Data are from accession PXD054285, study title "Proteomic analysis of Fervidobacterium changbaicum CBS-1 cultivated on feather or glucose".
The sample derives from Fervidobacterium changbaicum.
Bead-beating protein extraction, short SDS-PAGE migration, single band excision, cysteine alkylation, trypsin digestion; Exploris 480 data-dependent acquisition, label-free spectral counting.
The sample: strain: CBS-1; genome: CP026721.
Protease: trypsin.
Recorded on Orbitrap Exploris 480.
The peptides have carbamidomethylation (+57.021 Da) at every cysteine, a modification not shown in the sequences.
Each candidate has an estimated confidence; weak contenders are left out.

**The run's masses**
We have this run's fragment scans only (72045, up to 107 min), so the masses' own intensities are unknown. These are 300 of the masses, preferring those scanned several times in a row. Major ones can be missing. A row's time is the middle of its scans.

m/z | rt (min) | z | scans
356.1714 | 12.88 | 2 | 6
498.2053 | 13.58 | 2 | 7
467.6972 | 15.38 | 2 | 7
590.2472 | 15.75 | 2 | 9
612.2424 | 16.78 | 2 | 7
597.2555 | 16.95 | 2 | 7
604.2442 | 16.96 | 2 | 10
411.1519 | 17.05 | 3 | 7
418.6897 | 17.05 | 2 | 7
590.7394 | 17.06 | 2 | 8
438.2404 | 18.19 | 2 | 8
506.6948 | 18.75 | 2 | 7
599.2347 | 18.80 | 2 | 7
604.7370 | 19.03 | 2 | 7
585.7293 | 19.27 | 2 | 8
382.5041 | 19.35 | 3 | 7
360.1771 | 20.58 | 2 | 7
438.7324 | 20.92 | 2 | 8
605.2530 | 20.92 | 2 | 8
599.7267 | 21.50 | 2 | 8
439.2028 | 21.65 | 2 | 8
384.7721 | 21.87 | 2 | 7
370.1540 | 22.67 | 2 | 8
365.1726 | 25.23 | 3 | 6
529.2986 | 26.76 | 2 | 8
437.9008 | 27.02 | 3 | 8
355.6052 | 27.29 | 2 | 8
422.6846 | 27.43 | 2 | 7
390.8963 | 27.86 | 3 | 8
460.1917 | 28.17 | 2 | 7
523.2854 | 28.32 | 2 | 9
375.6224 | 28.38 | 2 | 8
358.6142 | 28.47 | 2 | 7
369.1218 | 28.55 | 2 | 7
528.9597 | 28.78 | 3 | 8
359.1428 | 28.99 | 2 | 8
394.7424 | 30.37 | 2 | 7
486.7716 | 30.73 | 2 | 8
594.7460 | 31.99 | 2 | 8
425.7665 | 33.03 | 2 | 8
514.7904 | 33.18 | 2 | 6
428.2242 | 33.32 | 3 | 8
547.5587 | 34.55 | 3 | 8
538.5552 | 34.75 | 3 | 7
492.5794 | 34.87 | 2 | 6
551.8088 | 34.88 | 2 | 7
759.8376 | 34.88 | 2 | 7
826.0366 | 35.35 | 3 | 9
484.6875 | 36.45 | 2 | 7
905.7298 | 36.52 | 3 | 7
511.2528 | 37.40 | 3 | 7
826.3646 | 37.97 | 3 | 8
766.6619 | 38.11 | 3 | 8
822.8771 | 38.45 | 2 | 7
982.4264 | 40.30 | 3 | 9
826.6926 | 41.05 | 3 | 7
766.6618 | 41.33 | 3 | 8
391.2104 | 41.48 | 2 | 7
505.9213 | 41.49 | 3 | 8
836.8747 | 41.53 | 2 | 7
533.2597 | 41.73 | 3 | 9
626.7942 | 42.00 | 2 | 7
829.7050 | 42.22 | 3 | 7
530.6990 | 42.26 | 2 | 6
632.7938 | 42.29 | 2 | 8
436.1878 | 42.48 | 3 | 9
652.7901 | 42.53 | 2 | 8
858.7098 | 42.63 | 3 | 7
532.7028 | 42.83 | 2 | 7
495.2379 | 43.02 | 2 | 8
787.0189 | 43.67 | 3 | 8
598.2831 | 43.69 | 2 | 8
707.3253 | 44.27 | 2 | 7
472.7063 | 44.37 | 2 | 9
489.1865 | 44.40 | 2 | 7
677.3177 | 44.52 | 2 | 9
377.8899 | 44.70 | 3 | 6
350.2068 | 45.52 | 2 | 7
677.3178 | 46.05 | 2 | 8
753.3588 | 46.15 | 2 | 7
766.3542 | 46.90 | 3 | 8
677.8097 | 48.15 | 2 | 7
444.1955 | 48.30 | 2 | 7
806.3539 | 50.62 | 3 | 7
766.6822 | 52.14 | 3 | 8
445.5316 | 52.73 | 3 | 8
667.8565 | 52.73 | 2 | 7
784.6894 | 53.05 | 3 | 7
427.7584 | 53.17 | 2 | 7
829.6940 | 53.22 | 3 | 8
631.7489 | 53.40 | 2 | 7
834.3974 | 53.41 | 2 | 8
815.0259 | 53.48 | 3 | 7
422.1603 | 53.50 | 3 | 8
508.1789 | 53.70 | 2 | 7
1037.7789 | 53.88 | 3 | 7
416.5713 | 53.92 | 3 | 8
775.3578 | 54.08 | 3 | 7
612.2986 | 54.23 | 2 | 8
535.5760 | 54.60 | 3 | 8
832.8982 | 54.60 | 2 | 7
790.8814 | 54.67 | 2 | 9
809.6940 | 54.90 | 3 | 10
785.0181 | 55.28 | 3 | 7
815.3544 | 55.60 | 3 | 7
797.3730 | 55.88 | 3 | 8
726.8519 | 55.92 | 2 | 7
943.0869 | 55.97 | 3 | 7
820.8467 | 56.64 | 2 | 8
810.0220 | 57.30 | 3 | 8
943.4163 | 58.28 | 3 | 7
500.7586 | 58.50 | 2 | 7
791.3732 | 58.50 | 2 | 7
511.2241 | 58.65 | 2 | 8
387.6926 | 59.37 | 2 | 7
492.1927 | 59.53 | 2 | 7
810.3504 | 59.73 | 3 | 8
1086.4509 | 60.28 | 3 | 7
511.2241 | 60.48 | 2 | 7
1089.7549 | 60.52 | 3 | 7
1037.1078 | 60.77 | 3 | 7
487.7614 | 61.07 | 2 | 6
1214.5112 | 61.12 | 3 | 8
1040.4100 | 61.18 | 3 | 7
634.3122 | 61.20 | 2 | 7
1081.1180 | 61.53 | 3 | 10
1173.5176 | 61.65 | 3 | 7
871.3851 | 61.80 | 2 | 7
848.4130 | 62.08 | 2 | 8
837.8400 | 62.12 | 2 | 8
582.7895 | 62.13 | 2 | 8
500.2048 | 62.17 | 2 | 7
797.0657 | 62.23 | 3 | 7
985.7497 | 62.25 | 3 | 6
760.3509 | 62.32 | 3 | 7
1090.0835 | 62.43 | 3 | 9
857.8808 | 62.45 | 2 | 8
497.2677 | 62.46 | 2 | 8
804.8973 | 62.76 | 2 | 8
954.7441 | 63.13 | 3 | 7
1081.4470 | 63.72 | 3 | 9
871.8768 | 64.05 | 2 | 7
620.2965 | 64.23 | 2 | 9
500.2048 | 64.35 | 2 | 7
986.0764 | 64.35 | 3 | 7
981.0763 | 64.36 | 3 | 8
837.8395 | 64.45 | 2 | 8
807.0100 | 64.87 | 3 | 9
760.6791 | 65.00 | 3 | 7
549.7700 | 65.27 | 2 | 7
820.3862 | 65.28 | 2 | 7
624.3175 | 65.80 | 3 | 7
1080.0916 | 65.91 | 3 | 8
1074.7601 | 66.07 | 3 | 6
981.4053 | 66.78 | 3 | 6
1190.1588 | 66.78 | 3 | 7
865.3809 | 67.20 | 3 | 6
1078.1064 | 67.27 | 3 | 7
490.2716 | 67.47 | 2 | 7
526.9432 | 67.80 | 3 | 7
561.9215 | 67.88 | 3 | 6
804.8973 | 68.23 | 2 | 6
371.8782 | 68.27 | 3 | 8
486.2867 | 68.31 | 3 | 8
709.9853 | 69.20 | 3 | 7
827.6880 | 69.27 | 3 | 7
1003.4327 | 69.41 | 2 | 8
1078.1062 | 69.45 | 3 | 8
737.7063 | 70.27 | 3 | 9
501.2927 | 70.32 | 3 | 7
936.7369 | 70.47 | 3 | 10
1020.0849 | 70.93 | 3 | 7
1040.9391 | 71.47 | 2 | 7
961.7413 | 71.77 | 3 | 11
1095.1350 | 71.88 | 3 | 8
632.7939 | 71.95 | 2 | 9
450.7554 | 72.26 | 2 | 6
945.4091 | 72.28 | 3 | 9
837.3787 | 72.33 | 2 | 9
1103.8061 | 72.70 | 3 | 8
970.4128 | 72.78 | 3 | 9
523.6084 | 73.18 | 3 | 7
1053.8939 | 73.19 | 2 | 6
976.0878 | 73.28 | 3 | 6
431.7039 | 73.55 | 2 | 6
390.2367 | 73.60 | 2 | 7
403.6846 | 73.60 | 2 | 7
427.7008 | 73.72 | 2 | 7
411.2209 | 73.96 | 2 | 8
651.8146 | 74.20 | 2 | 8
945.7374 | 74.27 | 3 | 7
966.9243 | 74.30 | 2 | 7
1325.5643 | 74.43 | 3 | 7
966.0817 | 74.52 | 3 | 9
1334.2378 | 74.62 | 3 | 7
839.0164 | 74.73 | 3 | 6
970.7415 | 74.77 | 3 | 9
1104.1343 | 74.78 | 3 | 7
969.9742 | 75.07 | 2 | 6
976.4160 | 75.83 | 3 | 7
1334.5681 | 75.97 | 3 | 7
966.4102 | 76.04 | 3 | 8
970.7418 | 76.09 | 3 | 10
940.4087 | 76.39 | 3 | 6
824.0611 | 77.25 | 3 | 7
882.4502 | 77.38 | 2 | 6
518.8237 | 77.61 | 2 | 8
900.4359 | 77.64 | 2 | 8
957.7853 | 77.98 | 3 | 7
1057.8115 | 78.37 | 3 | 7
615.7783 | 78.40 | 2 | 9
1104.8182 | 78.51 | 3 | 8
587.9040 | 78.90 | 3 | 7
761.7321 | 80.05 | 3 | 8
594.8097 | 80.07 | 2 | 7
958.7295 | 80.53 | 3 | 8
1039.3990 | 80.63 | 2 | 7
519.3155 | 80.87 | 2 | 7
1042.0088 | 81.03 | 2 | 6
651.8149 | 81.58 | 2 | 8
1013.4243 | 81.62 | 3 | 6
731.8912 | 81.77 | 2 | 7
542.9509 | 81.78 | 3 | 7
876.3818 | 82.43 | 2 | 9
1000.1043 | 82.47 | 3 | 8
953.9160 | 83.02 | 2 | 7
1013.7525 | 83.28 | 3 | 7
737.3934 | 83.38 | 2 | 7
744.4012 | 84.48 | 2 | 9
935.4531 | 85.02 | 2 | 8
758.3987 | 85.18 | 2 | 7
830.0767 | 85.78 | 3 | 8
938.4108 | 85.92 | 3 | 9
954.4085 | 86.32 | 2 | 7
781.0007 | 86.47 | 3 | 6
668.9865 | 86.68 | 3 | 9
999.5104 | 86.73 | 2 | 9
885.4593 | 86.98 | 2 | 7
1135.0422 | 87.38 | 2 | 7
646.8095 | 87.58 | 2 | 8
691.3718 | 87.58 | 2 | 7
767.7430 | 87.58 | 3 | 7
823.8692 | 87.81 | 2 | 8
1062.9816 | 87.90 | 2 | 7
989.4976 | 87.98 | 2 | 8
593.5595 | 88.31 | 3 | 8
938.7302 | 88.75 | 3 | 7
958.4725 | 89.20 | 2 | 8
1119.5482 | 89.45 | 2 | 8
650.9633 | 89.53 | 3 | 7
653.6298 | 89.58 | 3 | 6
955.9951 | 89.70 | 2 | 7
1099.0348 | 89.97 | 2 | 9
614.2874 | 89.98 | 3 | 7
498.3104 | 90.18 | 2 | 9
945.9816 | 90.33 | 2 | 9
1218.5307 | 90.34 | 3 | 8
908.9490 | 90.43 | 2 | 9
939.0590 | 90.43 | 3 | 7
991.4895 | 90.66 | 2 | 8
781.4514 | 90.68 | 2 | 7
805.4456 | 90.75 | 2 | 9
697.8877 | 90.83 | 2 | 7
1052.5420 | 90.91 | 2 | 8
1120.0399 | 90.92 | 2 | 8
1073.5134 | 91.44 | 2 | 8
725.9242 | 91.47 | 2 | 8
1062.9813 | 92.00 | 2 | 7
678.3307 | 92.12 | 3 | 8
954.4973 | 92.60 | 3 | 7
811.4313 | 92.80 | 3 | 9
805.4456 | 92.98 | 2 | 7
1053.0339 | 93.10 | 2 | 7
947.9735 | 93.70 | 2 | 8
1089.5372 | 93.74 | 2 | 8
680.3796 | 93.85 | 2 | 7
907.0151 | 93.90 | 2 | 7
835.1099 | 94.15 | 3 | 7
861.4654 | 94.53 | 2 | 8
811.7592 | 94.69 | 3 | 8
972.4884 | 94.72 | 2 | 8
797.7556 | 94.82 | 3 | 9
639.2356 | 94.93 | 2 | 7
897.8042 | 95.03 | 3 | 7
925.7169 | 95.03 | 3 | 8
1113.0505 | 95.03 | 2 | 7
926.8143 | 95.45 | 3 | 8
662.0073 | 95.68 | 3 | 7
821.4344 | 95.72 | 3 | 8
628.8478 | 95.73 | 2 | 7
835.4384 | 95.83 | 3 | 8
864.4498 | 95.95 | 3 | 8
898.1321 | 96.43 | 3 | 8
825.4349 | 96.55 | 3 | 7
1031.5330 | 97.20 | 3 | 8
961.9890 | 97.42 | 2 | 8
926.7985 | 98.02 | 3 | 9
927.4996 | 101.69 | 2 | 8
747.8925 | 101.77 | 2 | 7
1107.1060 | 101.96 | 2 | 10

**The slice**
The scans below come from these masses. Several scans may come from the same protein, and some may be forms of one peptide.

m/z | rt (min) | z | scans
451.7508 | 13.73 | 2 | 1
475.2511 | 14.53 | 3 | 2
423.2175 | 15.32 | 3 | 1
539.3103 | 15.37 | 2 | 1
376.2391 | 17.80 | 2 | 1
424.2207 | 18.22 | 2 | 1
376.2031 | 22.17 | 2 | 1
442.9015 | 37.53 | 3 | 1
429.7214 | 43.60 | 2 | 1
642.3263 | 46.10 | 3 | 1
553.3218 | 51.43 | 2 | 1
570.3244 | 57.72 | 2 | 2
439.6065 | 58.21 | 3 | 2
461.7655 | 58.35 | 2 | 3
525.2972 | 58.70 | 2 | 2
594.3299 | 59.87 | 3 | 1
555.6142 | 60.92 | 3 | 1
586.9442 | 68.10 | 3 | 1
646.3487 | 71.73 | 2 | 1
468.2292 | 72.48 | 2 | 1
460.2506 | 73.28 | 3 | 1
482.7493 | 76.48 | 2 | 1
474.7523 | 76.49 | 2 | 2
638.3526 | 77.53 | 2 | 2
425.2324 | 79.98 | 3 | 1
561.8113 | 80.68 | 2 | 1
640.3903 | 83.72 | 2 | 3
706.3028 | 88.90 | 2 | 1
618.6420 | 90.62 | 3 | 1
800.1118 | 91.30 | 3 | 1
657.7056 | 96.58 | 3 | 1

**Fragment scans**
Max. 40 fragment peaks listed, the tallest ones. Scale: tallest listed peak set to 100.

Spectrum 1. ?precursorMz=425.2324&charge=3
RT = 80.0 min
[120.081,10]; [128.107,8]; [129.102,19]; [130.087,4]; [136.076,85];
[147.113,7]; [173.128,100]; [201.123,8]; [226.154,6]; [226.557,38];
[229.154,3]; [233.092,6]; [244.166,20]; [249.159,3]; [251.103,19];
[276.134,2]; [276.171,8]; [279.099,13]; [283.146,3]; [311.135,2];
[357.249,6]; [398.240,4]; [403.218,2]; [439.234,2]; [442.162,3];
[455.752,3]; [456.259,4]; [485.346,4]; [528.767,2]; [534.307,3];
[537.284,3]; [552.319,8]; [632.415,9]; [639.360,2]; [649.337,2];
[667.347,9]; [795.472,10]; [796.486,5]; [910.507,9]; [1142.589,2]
What it could be:
- SIYDYFKLPK (secure, 99%)
Source protein: DNA ligase (ligA, A0AAE5XD04)
Ion assignments: 147.11 y1, 244.17 y2, 357.25 y3, 485.35 y4, 632.42 y5, 795.47 y6, 398.24 y6^2, 910.51 y7, 455.75 y7^2, 537.28 y8^2, 201.12 b2, 129.10 y1-H2O, 130.09 y1-NH3, 226.15 y2-H2O, 528.77 y8-NH3^2, 173.13 a2, 251.10 internal-YD-CO, 276.17 internal-FK, 279.10 internal-YD, 439.23 internal-YFK, 442.16 internal-YDY, 552.32 internal-YFKL, 120.08 Imm-F, 136.08 Imm-Y

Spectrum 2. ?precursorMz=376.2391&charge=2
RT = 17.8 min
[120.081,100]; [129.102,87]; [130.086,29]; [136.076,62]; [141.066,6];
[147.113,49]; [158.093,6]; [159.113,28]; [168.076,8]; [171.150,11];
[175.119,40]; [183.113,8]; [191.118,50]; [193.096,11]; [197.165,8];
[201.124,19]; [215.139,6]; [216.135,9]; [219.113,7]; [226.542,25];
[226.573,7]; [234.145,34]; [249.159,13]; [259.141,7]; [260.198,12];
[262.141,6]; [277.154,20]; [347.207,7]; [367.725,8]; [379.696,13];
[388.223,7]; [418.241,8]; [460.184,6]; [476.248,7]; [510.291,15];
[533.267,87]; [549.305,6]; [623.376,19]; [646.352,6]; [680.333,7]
What it could be: unidentified

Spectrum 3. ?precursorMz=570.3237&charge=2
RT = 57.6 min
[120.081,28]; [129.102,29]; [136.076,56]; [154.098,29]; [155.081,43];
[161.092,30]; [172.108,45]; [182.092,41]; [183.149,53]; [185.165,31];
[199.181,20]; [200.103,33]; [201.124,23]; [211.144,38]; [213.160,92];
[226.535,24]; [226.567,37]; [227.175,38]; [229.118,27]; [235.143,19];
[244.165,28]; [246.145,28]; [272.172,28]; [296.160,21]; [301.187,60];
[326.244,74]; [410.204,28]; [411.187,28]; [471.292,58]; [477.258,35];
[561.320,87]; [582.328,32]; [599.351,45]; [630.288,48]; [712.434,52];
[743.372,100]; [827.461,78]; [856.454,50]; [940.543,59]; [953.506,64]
What it could be:
- QALDIQGLGPK (secure, 99%)
Source protein: DNA ligase (ligA, A0AAE5XD04)
Ion assignments: 244.17 y2, 301.19 y3, 471.29 y5, 599.35 y6, 712.43 y7, 827.46 y8, 940.54 y9, 200.10 b2, 129.10 y1-H2O, 582.33 y6-NH3, 182.09 b2-H2O, 296.16 b3-NH3, 410.20 b4-H2O, 411.19 b4-NH3, 172.11 a2, 561.32 parent-H2O^2
Probably co-isolated: TSPLIEYYR, 2+, precursor 571.30. Ions: 630.29 y4, 743.37 y5, 856.45 y6, 953.51 y7

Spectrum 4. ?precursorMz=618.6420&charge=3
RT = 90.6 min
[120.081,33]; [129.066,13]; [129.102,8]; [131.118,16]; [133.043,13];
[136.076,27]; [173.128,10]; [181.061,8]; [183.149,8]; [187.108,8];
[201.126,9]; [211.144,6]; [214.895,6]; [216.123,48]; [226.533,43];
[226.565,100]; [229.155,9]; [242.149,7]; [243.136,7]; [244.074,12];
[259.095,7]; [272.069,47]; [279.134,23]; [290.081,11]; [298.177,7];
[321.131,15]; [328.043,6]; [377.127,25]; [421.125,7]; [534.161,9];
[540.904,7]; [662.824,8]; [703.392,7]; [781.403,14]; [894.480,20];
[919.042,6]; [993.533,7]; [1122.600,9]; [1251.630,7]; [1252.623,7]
What it could be:
- LCESIEEVIEYWRK (probable, 90%)
Source protein: DNA ligase (ligA, A0AAE5XD04)
Ion assignments: 781.40 y5, 894.48 y6, 993.53 y7, 1122.60 y8, 1251.63 y9, 129.10 y1-H2O, 133.04 Imm-C(cam), 136.08 Imm-Y, 1252.62 y9 isotope

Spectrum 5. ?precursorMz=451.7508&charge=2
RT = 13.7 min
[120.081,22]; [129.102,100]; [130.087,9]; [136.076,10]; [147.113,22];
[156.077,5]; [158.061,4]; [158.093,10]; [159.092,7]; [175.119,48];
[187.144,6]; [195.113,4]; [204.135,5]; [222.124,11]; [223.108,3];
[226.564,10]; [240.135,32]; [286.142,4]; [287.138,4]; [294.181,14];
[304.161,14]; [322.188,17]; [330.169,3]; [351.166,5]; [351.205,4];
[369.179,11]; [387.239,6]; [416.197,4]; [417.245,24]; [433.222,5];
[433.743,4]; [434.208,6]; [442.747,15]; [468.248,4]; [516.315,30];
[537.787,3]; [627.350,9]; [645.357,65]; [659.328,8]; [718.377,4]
What it could be:
- EKEVIER (probable, 95%)
Source protein: TIGR00153 family protein (CBS1_06250, A0ABX5QSA0)
Ion assignments: 175.12 y1, 304.16 y2, 417.25 y3, 516.32 y4, 645.36 y5, 158.09 y1-NH3, 287.14 y2-NH3, 627.35 y5-H2O, 240.14 b2-H2O, 369.18 b3-H2O, 468.25 b4-H2O, 442.75 parent-H2O^2

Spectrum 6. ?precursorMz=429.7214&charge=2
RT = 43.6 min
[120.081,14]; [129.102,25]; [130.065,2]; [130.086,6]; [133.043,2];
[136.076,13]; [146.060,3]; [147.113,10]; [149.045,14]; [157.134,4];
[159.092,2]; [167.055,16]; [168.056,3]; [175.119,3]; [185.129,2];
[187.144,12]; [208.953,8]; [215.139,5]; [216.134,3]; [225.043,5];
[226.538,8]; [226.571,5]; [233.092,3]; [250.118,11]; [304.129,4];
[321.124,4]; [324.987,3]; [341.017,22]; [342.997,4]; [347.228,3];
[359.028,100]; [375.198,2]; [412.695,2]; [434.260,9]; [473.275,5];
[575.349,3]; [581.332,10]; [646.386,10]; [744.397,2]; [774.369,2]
What it could be:
- NYFSSIK (probable, 90%)
Source protein: TIGR00153 family protein (CBS1_06250, A0ABX5QSA0)
Ion assignments: 147.11 y1, 347.23 y3, 434.26 y4, 581.33 y5, 744.40 y6, 129.10 y1-H2O, 130.09 y1-NH3, 250.12 a2, 120.08 Imm-F, 136.08 Imm-Y

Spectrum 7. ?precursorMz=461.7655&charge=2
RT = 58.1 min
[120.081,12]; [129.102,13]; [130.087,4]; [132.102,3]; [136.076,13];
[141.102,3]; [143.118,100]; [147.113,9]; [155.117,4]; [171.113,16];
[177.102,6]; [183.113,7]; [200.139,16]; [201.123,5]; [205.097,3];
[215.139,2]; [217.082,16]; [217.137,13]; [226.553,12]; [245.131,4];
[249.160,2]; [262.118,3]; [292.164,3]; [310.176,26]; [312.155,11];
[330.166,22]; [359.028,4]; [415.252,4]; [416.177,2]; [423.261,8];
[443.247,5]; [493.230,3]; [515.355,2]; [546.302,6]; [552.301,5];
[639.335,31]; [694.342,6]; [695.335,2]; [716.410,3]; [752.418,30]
What it could be:
- GIISEIYK (secure, 98%)
Source protein: TIGR00153 family protein (CBS1_06250, A0ABX5QSA0)
Ion assignments: 147.11 y1, 310.18 y2, 423.26 y3, 552.30 y4, 639.34 y5, 752.42 y6, 171.11 b2, 129.10 y1-H2O, 130.09 y1-NH3, 292.16 y2-H2O, 143.12 a2, 183.11 internal-IS-H2O, 201.12 internal-IS, 217.08 internal-SE, 312.16 internal-ISE-H2O, 330.17 internal-ISE, 443.25 internal-IISE, 493.23 internal-SEIY, 136.08 Imm-Y

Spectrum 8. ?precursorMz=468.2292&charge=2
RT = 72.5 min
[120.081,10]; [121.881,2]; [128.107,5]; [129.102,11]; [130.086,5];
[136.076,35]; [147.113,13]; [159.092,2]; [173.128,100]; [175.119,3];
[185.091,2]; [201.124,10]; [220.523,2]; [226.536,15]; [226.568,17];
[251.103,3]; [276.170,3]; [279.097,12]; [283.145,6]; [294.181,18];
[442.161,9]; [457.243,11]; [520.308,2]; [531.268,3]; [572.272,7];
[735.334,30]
Against scan 1, the neutral mass is about 338.23 Da lighter. The peaks in common include that scan's b2 and y1. Shifted by that mass: that scan's y5 to 294.18 (y2 here), y6 to 457.24 (y3 here), y7 to 572.27 (y4 here).
What it could be:
- SIYDYFK (secure, 99%)
Source protein: DNA ligase (ligA, A0AAE5XD04)
Ion assignments: 147.11 y1, 294.18 y2, 457.24 y3, 572.27 y4, 735.33 y5, 201.12 b2, 129.10 y1-H2O, 130.09 y1-NH3, 276.17 y2-H2O, 173.13 a2, 251.10 internal-YD-CO, 279.10 internal-YD, 442.16 internal-YDY, 120.08 Imm-F, 136.08 Imm-Y

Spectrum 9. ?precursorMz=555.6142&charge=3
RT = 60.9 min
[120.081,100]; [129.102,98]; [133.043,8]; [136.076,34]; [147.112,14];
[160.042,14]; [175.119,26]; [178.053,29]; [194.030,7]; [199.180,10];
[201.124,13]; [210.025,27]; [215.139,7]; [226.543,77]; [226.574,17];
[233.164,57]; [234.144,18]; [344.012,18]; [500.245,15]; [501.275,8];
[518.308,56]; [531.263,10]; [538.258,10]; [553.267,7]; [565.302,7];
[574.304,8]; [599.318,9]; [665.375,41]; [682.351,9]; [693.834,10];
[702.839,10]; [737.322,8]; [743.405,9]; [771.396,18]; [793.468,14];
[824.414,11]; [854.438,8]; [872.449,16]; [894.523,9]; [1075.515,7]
What it could be:
- FIESLGGHFTDNISK (probable, 90%)
Source protein: DNA ligase (ligA, A0AAE5XD04)
Ion assignments: 147.11 y1, 234.14 y2, 824.41 y7, 1075.52 y10, 538.26 y10^2, 702.84 y13^2, 129.10 y1-H2O, 693.83 y13-H2O^2, 233.16 a2, 120.08 Imm-F
Probably co-isolated: RLDDVTATKFPVFR, 3+, precursor 555.64. Ions: 175.12 y1, 500.25 b4, 518.31 y4, 599.32 b5, 665.38 y5, 771.40 b7, 793.47 y6, 872.45 b8, 894.52 y7

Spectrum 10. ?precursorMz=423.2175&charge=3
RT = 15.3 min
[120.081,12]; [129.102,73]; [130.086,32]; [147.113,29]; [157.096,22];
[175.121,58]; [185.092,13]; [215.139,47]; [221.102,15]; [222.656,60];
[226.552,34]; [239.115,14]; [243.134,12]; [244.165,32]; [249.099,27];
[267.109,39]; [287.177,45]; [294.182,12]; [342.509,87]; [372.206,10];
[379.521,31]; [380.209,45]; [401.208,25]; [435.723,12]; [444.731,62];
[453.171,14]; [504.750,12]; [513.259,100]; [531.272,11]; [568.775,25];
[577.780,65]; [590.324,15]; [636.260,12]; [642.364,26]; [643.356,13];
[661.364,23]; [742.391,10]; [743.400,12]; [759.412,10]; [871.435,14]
What it could be:
- IEHEADELRR (favoured, 80%)
- IEHEADEIRR (outside chance, 15%)
Source protein: TIGR00153 family protein (CBS1_06250, A0ABX5QSA0)
Ion assignments (best match): 175.12 y1, 222.66 y3^2, 287.18 y4^2, 759.41 y6, 380.21 y6^2, 444.73 y7^2, 513.26 y8^2, 342.51 y8^3, 577.78 y9^2, 243.13 b2, 742.39 y6-NH3, 871.44 y7-NH3, 435.72 y7-H2O^2, 504.75 y8-NH3^2, 568.78 y9-H2O^2, 215.14 a2, 239.12 internal-EH-CO, 249.10 internal-EH-H2O, 267.11 internal-EH, 453.17 internal-HEAD

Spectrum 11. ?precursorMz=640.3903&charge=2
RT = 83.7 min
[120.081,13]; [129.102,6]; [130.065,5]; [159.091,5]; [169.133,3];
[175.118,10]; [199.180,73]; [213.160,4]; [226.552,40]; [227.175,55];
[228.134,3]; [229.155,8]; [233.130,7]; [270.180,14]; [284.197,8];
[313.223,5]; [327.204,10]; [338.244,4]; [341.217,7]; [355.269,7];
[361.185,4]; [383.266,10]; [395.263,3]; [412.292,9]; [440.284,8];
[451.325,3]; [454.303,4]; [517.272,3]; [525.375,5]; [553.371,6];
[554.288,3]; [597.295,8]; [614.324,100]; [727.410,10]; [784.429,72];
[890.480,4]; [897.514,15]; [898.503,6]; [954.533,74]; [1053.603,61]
What it could be:
- LIVGLGIPGVGER (secure, 99%)
Source protein: DNA ligase (ligA, A0AAE5XD04)
Ion assignments: 175.12 y1, 361.19 y3, 517.27 y5, 614.32 y6, 727.41 y7, 784.43 y8, 897.51 y9, 954.53 y10, 1053.60 y11, 227.18 b2, 383.27 b4, 553.37 b6, 597.30 y6-NH3, 199.18 a2, 355.27 a4, 525.38 a6, 213.16 internal-IV, 228.13 internal-GLG, 270.18 internal-IVG, 284.20 internal-LGI, 327.20 internal-VGLG, 341.22 internal-GLGI

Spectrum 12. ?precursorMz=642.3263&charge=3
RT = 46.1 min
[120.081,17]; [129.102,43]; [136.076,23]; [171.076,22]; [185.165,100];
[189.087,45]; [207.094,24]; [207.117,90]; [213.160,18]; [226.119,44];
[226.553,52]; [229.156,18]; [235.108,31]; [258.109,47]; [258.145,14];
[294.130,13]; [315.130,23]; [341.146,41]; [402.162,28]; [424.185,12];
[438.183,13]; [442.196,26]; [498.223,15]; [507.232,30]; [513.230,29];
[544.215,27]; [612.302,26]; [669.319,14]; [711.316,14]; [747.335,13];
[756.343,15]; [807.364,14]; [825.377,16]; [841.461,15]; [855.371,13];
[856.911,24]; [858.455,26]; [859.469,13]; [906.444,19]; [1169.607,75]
What it could be:
- IVDYQHPDVPDELKEK (probable, 90%)
Source protein: TIGR00153 family protein (CBS1_06250, A0ABX5QSA0)
Ion assignments: 858.46 y7, 1169.61 y10, 856.91 y14^2, 906.44 y15^2, 213.16 b2, 129.10 y1-H2O, 258.15 y2-H2O, 185.17 a2, 544.22 internal-DYQH, 136.08 Imm-Y

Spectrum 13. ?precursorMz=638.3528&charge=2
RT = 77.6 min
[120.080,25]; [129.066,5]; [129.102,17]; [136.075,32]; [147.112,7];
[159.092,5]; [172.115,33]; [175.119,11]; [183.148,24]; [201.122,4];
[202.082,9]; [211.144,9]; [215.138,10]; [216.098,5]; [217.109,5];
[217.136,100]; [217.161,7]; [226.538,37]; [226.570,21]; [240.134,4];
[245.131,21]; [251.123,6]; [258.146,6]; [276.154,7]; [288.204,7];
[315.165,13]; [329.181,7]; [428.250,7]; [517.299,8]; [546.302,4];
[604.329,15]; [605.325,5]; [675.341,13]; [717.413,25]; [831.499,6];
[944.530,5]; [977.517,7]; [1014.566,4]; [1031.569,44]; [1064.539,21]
What it could be:
- MISNILSQIEK (secure, 99%)
Source protein: DNA ligase (ligA, A0AAE5XD04)
Ion assignments: 147.11 y1, 276.15 y2, 517.30 y4, 604.33 y5, 717.41 y6, 944.53 y8, 1031.57 y9, 245.13 b2, 129.10 y1-H2O, 258.15 y2-H2O, 217.14 a2, 201.12 internal-IS, 202.08 internal-SN, 216.10 internal-SQ, 315.17 internal-ISN, 329.18 internal-LSQ, 428.25 internal-ISNI

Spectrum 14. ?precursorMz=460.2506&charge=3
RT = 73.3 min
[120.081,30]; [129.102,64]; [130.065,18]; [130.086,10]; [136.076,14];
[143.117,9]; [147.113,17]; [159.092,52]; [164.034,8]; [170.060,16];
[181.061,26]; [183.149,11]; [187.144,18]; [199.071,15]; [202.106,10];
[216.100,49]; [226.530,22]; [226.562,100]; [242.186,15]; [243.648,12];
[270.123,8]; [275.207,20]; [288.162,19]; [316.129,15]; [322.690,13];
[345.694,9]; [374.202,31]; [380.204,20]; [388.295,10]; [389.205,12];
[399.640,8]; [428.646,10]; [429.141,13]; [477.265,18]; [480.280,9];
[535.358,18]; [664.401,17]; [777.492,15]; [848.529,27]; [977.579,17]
What it could be:
- SQWEALEFLKK (secure, 99%)
Source protein: DNA ligase (ligA, A0AAE5XD04)
Ion assignments: 147.11 y1, 275.21 y2, 388.30 y3, 535.36 y4, 664.40 y5, 777.49 y6, 848.53 y7, 977.58 y8, 216.10 b2, 129.10 y1-H2O, 130.09 y1-NH3, 480.28 y8-H2O^2, 199.07 b2-NH3, 120.08 Imm-F, 159.09 Imm-W

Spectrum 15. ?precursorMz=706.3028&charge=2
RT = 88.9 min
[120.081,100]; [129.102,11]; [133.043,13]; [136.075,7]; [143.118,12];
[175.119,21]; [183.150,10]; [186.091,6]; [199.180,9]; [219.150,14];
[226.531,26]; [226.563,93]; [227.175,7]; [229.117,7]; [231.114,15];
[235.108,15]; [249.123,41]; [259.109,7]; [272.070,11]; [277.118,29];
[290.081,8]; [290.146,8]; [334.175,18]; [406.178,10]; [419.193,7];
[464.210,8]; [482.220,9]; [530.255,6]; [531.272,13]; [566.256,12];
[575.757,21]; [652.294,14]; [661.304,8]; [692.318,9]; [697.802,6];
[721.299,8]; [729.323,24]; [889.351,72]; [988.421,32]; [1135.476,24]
What it could be:
- EFFVCYFEDR (secure, 99%)
Source protein: TIGR00153 family protein (CBS1_06250, A0ABX5QSA0)
Ion assignments: 175.12 y1, 290.15 y2, 419.19 y3, 566.26 y4, 729.32 y5, 889.35 y6, 988.42 y7, 1135.48 y8, 277.12 b2, 259.11 b2-H2O, 406.18 b3-H2O, 249.12 a2, 120.08 Imm-F, 133.04 Imm-C(cam), 136.08 Imm-Y

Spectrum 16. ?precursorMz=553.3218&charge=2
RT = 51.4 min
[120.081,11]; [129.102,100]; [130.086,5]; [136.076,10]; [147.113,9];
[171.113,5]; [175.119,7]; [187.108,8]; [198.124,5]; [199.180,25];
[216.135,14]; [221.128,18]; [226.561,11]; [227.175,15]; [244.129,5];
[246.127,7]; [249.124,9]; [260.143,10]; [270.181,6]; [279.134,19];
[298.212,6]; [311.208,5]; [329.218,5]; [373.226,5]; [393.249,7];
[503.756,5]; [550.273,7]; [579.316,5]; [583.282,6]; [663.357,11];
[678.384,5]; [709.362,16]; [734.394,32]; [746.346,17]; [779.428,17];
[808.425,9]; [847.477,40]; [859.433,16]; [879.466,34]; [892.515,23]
What it could be:
- IIAVSYQVGR (probable, 90%)
Source protein: DNA ligase (ligA, A0AAE5XD04)
Ion assignments: 175.12 y1, 709.36 y6, 808.43 y7, 879.47 y8, 227.18 b2, 298.21 b3, 199.18 a2, 136.08 Imm-Y

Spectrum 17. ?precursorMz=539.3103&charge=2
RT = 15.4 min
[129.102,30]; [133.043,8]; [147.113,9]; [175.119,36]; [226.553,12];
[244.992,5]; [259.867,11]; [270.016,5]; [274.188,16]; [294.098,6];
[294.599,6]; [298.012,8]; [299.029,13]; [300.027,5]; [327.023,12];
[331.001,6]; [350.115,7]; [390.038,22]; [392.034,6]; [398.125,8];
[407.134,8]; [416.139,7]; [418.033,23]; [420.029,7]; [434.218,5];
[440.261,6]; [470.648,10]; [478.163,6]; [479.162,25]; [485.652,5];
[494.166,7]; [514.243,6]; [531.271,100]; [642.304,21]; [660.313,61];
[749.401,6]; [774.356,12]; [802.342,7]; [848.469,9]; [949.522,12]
What it could be:
- KTVEASTTLK (probable, 90%)
Source protein: TIGR00153 family protein (CBS1_06250, A0ABX5QSA0)
Ion assignments: 147.11 y1, 749.40 y7, 848.47 y8, 949.52 y9, 129.10 y1-H2O

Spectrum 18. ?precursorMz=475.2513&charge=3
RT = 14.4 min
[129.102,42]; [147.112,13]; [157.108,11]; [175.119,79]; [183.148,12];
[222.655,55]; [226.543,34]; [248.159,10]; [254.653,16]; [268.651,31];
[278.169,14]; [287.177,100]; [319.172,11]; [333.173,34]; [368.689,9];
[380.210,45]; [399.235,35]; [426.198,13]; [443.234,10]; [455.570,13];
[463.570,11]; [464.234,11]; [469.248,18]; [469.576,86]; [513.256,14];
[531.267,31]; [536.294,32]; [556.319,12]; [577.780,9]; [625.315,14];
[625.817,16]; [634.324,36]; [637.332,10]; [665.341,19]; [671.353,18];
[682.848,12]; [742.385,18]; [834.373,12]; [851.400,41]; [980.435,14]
What it could be:
- RIEHEADELRR (favoured, 80%)
- RIEHEADEIRR (outside chance, 15%)
Source protein: TIGR00153 family protein (CBS1_06250, A0ABX5QSA0)
Ion assignments (best match): 175.12 y1, 222.66 y3^2, 287.18 y4^2, 380.21 y6^2, 513.26 y8^2, 577.78 y9^2, 634.32 y10^2, 399.24 b3, 536.29 b4, 268.65 b4^2, 665.34 b5, 333.17 b5^2, 368.69 b6^2, 851.40 b7, 426.20 b7^2, 980.44 b8, 625.32 b10^2, 157.11 y1-H2O, 556.32 y4-NH3, 278.17 y4-H2O^2, 671.35 y5-NH3, 742.39 y6-NH3, 625.82 y10-NH3^2, 834.37 b7-NH3, 469.25 parent-H2O^3, 469.58 parent-NH3^3

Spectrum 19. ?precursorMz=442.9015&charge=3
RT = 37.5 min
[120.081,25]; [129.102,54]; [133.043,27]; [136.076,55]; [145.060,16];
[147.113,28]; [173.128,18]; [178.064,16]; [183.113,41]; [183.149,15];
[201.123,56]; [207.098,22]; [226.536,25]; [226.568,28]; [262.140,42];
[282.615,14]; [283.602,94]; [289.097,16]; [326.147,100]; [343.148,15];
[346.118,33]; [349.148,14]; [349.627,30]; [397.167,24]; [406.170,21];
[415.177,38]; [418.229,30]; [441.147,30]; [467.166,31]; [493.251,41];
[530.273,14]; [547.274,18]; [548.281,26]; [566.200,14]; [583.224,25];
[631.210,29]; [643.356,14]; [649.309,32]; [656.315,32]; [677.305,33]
What it could be:
- EVIHSLTEGVDK (probable, 90%)
Source protein: TIGR00153 family protein (CBS1_06250, A0ABX5QSA0)
Ion assignments: 147.11 y1, 262.14 y2, 418.23 y4, 547.27 y5, 493.25 y9^2, 129.10 y1-H2O, 548.28 b5-H2O, 201.12 a2

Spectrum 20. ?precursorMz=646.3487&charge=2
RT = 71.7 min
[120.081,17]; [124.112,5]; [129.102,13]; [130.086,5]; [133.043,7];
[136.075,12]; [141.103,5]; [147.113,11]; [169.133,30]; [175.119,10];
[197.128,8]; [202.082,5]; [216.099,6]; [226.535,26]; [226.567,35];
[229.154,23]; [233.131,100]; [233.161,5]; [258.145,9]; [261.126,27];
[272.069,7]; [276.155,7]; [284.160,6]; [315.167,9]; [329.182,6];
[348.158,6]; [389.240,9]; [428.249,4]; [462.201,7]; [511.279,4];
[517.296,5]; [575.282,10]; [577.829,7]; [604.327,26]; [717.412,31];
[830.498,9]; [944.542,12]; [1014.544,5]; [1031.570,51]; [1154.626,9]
Compared with scan 13, this peptide measures about 15.99 Da heavier. The peaks in common include that scan's y1, y2, y4, y5, y6, y8 and y9. Shifted by that mass: that scan's b2 to 261.13.
What it could be:
- M[+15.9949]ISNILSQIEK (secure, 99%)
Source protein: DNA ligase (ligA, A0AAE5XD04)
Ion assignments: 147.11 y1, 276.16 y2, 389.24 y3, 517.30 y4, 604.33 y5, 717.41 y6, 830.50 y7, 944.54 y8, 1031.57 y9, 261.13 b2, 348.16 b3, 462.20 b4, 575.28 b5, 129.10 y1-H2O, 130.09 y1-NH3, 258.15 y2-H2O, 1014.54 y9-NH3, 197.13 b2-CH4SO, 284.16 b3-CH4SO, 233.13 a2, 202.08 internal-SN, 216.10 internal-SQ, 315.17 internal-ISN, 329.18 internal-LSQ, 428.25 internal-ISNI

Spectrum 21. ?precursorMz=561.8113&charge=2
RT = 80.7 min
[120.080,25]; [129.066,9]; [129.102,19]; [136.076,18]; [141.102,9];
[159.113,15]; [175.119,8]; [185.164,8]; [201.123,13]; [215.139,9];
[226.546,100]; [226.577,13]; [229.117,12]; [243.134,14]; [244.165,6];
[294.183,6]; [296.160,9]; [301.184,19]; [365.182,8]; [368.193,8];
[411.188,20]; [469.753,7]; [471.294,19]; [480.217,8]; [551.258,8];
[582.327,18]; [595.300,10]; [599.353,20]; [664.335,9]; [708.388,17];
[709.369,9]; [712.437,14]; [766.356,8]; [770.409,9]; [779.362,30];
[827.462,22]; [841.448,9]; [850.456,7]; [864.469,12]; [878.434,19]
Against scan 3, the neutral mass is about 17.02 Da lighter. Shared peaks include scan 3's y2, y3, y5, y6, y7 and y8.
What it could be:
- [-17.0265]-QALDIQGLGPK (secure, 99%)
Source protein: DNA ligase (ligA, A0AAE5XD04)
Ion assignments: 244.17 y2, 301.18 y3, 471.29 y5, 599.35 y6, 712.44 y7, 827.46 y8, 296.16 b3, 411.19 b4, 129.10 y1-H2O, 582.33 y6-NH3

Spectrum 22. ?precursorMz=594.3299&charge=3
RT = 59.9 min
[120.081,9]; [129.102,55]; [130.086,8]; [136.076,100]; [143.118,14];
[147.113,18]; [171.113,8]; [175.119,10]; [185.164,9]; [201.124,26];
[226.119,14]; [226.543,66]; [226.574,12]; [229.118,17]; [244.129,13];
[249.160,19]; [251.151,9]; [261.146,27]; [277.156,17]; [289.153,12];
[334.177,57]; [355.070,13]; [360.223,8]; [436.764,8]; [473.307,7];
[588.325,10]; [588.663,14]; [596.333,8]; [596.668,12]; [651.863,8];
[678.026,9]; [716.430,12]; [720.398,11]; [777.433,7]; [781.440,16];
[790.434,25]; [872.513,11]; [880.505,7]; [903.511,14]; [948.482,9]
Compared with scan 19, the neutral mass is about 454.29 Da heavier. The peaks in common include that scan's y1. Moved by the same mass, divided by the ion's charge: scan 19's y2 to 716.43 (y6 here), y4 to 872.51 (y8 here), y9^2 to 720.40 (y13^2 here).
What it could be:
- EVIHSLTEGVDKIVNK (secure, 99%)
Source protein: TIGR00153 family protein (CBS1_06250, A0ABX5QSA0)
Ion assignments: 147.11 y1, 360.22 y3, 473.31 y4, 716.43 y6, 872.51 y8, 436.76 y8^2, 651.86 y12^2, 720.40 y13^2, 229.12 b2, 129.10 y1-H2O, 130.09 y1-NH3, 244.13 y2-NH3, 948.48 b9-H2O, 201.12 a2, 588.33 parent-H2O^3, 588.66 parent-NH3^3

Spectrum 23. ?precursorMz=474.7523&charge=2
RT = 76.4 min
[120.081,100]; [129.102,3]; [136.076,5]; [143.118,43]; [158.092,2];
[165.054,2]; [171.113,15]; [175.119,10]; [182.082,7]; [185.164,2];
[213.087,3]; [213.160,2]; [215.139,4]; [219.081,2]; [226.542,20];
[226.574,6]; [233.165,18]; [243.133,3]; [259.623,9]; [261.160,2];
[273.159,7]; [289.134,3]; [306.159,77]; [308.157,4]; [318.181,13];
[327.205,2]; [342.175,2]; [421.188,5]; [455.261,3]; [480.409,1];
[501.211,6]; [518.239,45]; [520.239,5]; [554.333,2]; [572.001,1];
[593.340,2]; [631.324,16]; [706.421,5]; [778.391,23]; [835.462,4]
What it could be:
- GLFLPDMR (secure, 99%)
Source protein: TIGR00153 family protein (CBS1_06250, A0ABX5QSA0)
Ion assignments: 175.12 y1, 306.16 y2, 421.19 y3, 518.24 y4, 259.62 y4^2, 631.32 y5, 778.39 y6, 171.11 b2, 318.18 b3, 158.09 y1-NH3, 289.13 y2-NH3, 501.21 y4-NH3, 143.12 a2, 213.09 internal-PD, 233.17 internal-LF-CO, 261.16 internal-LF, 120.08 Imm-F

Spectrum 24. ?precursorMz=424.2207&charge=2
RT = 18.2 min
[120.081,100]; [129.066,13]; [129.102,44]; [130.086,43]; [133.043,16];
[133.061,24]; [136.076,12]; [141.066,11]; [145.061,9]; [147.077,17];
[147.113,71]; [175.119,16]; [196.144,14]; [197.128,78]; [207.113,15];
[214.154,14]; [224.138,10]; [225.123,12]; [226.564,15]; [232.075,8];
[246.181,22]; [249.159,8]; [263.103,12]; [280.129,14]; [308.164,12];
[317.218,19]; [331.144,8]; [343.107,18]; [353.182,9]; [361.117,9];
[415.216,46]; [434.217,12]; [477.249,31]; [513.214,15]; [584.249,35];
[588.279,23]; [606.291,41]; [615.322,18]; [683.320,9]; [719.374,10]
What it could be:
- QLECAVK (secure, 99%)
Source protein: TIGR00153 family protein (CBS1_06250, A0ABX5QSA0)
Ion assignments: 147.11 y1, 246.18 y2, 317.22 y3, 477.25 y4, 606.29 y5, 719.37 y6, 129.10 y1-H2O, 130.09 y1-NH3, 588.28 y5-H2O, 224.14 b2-H2O, 225.12 b2-NH3, 353.18 b3-H2O, 513.21 b4-H2O, 584.25 b5-H2O, 683.32 b6-H2O, 214.15 a2, 415.22 parent-H2O^2, 232.08 internal-CA, 331.14 internal-CAV, 343.11 internal-ECA-H2O, 361.12 internal-ECA, 133.04 Imm-C(cam)

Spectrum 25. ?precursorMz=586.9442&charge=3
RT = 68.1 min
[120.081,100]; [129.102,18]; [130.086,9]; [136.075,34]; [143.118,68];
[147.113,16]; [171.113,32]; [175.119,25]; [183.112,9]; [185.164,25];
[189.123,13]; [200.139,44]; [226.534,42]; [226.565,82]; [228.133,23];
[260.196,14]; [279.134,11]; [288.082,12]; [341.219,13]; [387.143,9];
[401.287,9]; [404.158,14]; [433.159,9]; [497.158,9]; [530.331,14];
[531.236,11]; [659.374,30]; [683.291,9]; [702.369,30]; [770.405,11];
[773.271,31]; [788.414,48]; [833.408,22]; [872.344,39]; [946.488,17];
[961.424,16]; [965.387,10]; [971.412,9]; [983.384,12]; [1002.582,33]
What it could be:
- FEHDEDVVEEELLR (secure, 99%)
Source protein: TIGR00153 family protein (CBS1_06250, A0ABX5QSA0)
Ion assignments: 175.12 y1, 401.29 y3, 530.33 y4, 659.37 y5, 788.41 y6, 773.27 b6, 387.14 b6^2, 872.34 b7, 971.41 b8, 770.41 y6-H2O, 120.08 Imm-F

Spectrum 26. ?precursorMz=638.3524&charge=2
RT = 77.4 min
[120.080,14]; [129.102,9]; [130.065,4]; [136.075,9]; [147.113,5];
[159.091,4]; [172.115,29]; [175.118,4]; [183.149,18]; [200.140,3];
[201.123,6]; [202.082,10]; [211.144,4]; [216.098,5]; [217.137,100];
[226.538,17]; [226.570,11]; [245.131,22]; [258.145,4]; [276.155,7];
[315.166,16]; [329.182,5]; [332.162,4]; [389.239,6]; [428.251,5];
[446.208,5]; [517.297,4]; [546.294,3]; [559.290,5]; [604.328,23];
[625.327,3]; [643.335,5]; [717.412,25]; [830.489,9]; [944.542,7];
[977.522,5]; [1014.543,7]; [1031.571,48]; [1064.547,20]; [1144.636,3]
Same precursor as scan 13 and at about the same time. The peaks in common include that scan's b2, y1, y2, y4, y5, y6, y8 and y9.
What it could be:
- MISNILSQIEK (secure, 99%)
Source protein: DNA ligase (ligA, A0AAE5XD04)
Ion assignments: 147.11 y1, 276.16 y2, 389.24 y3, 517.30 y4, 604.33 y5, 717.41 y6, 830.49 y7, 944.54 y8, 1031.57 y9, 245.13 b2, 332.16 b3, 446.21 b4, 559.29 b5, 129.10 y1-H2O, 258.15 y2-H2O, 1014.54 y9-NH3, 217.14 a2, 201.12 internal-IS, 202.08 internal-SN, 216.10 internal-SQ, 315.17 internal-ISN, 329.18 internal-LSQ, 428.25 internal-ISNI

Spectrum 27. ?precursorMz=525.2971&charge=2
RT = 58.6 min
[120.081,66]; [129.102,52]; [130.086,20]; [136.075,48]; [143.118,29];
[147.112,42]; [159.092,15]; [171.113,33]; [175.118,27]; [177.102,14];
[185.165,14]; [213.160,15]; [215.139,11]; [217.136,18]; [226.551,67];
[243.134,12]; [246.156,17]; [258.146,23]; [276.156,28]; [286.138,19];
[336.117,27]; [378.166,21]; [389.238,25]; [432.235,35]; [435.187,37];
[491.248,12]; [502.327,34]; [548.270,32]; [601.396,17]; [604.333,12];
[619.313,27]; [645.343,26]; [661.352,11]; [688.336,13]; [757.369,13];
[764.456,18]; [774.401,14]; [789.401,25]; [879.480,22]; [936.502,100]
What it could be:
- IGDYVLIEK (secure, 99%)
Source protein: DNA ligase (ligA, A0AAE5XD04)
Ion assignments: 147.11 y1, 276.16 y2, 389.24 y3, 502.33 y4, 601.40 y5, 764.46 y6, 879.48 y7, 936.50 y8, 171.11 b2, 286.14 b3, 548.27 b5, 661.35 b6, 129.10 y1-H2O, 130.09 y1-NH3, 143.12 a2, 258.15 a3, 185.17 internal-VL-CO, 213.16 internal-VL, 215.14 internal-IE-CO, 243.13 internal-IE, 336.12 internal-GDY, 378.17 internal-DYV, 435.19 internal-GDYV, 491.25 internal-DYVL, 136.08 Imm-Y

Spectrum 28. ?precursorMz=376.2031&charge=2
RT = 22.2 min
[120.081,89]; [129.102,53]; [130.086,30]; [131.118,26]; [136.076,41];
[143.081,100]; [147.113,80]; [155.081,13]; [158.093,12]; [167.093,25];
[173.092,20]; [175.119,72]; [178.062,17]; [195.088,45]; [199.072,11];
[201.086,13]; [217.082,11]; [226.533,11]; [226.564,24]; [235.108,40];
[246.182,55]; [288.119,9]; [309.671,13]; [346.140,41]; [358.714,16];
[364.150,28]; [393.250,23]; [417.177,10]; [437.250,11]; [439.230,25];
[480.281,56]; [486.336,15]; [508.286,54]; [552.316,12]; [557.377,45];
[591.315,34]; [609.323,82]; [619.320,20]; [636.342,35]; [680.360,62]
What it could be:
- AAESFVK (secure, 99%)
Source protein: TIGR00153 family protein (CBS1_06250, A0ABX5QSA0)
Ion assignments: 147.11 y1, 246.18 y2, 393.25 y3, 480.28 y4, 609.32 y5, 680.36 y6, 143.08 b2, 129.10 y1-H2O, 130.09 y1-NH3, 591.32 y5-H2O, 173.09 internal-AE-CO, 199.07 internal-ES-H2O, 201.09 internal-AE, 217.08 internal-ES, 235.11 internal-SF, 288.12 internal-AES, 346.14 internal-ESF-H2O, 364.15 internal-ESF, 120.08 Imm-F

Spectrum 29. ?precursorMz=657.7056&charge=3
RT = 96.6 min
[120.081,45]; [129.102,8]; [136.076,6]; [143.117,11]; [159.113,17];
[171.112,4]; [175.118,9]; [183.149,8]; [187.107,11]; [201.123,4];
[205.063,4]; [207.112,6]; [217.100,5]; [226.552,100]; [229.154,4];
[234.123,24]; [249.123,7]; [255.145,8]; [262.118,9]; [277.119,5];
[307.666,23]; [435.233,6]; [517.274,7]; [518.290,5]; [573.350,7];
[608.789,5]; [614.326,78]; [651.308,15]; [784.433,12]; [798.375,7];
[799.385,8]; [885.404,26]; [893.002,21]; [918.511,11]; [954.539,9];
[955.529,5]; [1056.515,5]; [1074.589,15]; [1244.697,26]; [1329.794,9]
Relative to scan 11, the neutral mass is about 691.33 Da heavier. The peaks in common include scan 11's y1, y5, y6, y8 and y10. Shifted by that mass: that scan's b2 to 918.51 (b8 here), b4 to 1074.59 (b10 here), b6 to 1244.70 (b12 here).
What it could be:
- SVSFDRLIVGLGIPGVGER (secure, 99%)
Source protein: DNA ligase (ligA, A0AAE5XD04)
Ion assignments: 175.12 y1, 517.27 y5, 614.33 y6, 307.67 y6^2, 784.43 y8, 954.54 y10, 893.00 y17^2, 187.11 b2, 918.51 b8, 1074.59 b10, 1244.70 b12, 159.11 a2, 143.12 internal-GL-CO, 171.11 internal-GL, 120.08 Imm-F

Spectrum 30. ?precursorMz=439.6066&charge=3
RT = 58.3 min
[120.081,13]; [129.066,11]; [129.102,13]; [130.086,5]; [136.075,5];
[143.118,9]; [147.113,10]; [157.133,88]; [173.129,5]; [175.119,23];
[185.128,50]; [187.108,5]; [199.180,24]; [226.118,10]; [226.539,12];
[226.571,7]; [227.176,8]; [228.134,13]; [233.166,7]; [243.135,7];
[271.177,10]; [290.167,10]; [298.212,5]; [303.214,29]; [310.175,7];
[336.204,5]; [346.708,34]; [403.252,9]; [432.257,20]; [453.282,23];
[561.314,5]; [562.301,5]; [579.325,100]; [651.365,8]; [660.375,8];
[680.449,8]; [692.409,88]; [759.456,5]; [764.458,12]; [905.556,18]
What it could be:
- AGGIIPQVVHVVK (probable, 90%)
Source protein: DNA ligase (ligA, A0AAE5XD04)
Ion assignments: 147.11 y1, 173.13 y3^2, 680.45 y6, 905.56 y8, 453.28 y8^2, 129.07 b2, 129.10 y1-H2O, 130.09 y1-NH3

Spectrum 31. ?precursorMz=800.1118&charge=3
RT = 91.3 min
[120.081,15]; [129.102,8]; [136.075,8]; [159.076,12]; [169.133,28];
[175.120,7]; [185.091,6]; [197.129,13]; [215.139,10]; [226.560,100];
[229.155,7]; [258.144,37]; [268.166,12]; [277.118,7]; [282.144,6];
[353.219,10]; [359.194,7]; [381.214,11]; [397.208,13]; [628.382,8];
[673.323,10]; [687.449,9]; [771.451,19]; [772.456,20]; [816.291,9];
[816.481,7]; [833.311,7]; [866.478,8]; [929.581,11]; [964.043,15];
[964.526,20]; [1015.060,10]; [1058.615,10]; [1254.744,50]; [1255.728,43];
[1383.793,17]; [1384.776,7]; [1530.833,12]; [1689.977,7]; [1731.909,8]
What it could be:
- TGVITPVAEFEPVELEGTIIKR (secure, 99%)
Source protein: DNA ligase (ligA, A0AAE5XD04)
Ion assignments: 175.12 y1, 687.45 y6, 816.48 y7, 929.58 y8, 1058.62 y9, 1254.74 y11, 1383.79 y12, 1530.83 y13, 964.04 y17^2, 159.08 b2, 258.14 b3, 353.22 b4-H2O, 268.17 internal-PVA, 397.21 internal-PVAE, 673.32 internal-PVAEFE, 120.08 Imm-F

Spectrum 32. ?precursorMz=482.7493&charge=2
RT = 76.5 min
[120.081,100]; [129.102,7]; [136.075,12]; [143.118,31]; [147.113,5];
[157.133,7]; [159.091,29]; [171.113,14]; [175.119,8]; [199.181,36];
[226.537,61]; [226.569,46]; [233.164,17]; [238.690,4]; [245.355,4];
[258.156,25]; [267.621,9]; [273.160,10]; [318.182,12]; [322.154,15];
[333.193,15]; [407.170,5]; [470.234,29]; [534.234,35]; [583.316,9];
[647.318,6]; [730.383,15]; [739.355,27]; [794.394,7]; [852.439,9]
Compared with scan 23, the neutral mass is about 15.99 Da heavier. The peaks in common include that scan's b2, b3 and y1. Moved by the same mass, divided by the ion's charge: that scan's y2 to 322.15, y4 to 534.23, y4^2 to 267.62, y5 to 647.32, y6 to 794.39.
What it could be:
- GLFLPDM[+15.9949]R (secure, 99%)
Source protein: TIGR00153 family protein (CBS1_06250, A0ABX5QSA0)
Ion assignments: 175.12 y1, 322.15 y2, 534.23 y4, 267.62 y4^2, 647.32 y5, 794.39 y6, 171.11 b2, 318.18 b3, 258.16 y2-CH4SO, 470.23 y4-CH4SO, 583.32 y5-CH4SO, 730.38 y6-CH4SO, 143.12 a2, 120.08 Imm-F

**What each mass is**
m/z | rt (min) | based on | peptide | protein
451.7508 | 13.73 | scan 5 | EKEVIER | TIGR00153 family protein (A0ABX5QSA0)
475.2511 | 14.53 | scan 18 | RIEHEADELRR (I or L uncertain) | TIGR00153 family protein (A0ABX5QSA0)
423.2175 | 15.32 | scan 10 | IEHEADELRR (I or L uncertain) | TIGR00153 family protein (A0ABX5QSA0)
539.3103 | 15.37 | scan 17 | KTVEASTTLK | TIGR00153 family protein (A0ABX5QSA0)
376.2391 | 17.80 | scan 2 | unknown | -
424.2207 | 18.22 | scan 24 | QLECAVK | TIGR00153 family protein (A0ABX5QSA0)
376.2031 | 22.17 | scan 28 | AAESFVK | TIGR00153 family protein (A0ABX5QSA0)
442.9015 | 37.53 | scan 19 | EVIHSLTEGVDK | TIGR00153 family protein (A0ABX5QSA0)
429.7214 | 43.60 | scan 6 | NYFSSIK | TIGR00153 family protein (A0ABX5QSA0)
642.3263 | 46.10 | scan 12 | IVDYQHPDVPDELKEK | TIGR00153 family protein (A0ABX5QSA0)
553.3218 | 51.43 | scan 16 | IIAVSYQVGR | ligA
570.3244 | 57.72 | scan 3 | QALDIQGLGPK | ligA
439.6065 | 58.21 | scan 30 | AGGIIPQVVHVVK | ligA
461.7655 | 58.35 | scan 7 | GIISEIYK | TIGR00153 family protein (A0ABX5QSA0)
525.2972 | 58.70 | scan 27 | IGDYVLIEK | ligA
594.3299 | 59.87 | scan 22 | EVIHSLTEGVDKIVNK | TIGR00153 family protein (A0ABX5QSA0)
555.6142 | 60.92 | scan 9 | FIESLGGHFTDNISK | ligA
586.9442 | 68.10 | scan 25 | FEHDEDVVEEELLR | TIGR00153 family protein (A0ABX5QSA0)
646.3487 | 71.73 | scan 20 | M[+15.9949]ISNILSQIEK | ligA
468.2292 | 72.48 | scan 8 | SIYDYFK | ligA
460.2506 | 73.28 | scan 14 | SQWEALEFLKK | ligA
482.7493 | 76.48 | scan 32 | GLFLPDM[+15.9949]R | TIGR00153 family protein (A0ABX5QSA0)
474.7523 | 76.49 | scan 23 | GLFLPDMR | TIGR00153 family protein (A0ABX5QSA0)
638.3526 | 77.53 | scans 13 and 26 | MISNILSQIEK | ligA
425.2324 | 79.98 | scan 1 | SIYDYFKLPK | ligA
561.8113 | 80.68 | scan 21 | [-17.0265]-QALDIQGLGPK | ligA
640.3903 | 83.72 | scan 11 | LIVGLGIPGVGER | ligA
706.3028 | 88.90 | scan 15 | EFFVCYFEDR | TIGR00153 family protein (A0ABX5QSA0)
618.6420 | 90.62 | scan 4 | LCESIEEVIEYWRK | ligA
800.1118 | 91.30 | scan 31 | TGVITPVAEFEPVELEGTIIKR | ligA
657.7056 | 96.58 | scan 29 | SVSFDRLIVGLGIPGVGER | ligA

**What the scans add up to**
- Scans 1, 3, 4, 8, 9, 11, 13, 14, 16, 20, 21, 26, 27, 29, 30 and 31: 13 peptides of DNA ligase (ligA, A0AAE5XD04). These scans cover residues 233-243, 254-267, 319-350, 366-387, 442-452, 487-497, 500-518, 554-563 and 611-625 of its 672 residues.
- Scans 5, 6, 7, 10, 12, 15, 17, 18, 19, 22, 23, 24, 25, 28 and 32: 14 peptides of TIGR00153 family protein (CBS1_06250, A0ABX5QSA0). These scans cover residues 9-15, 22-41, 47-96, 103-118, 122-135 and 157-170 of its 215 residues.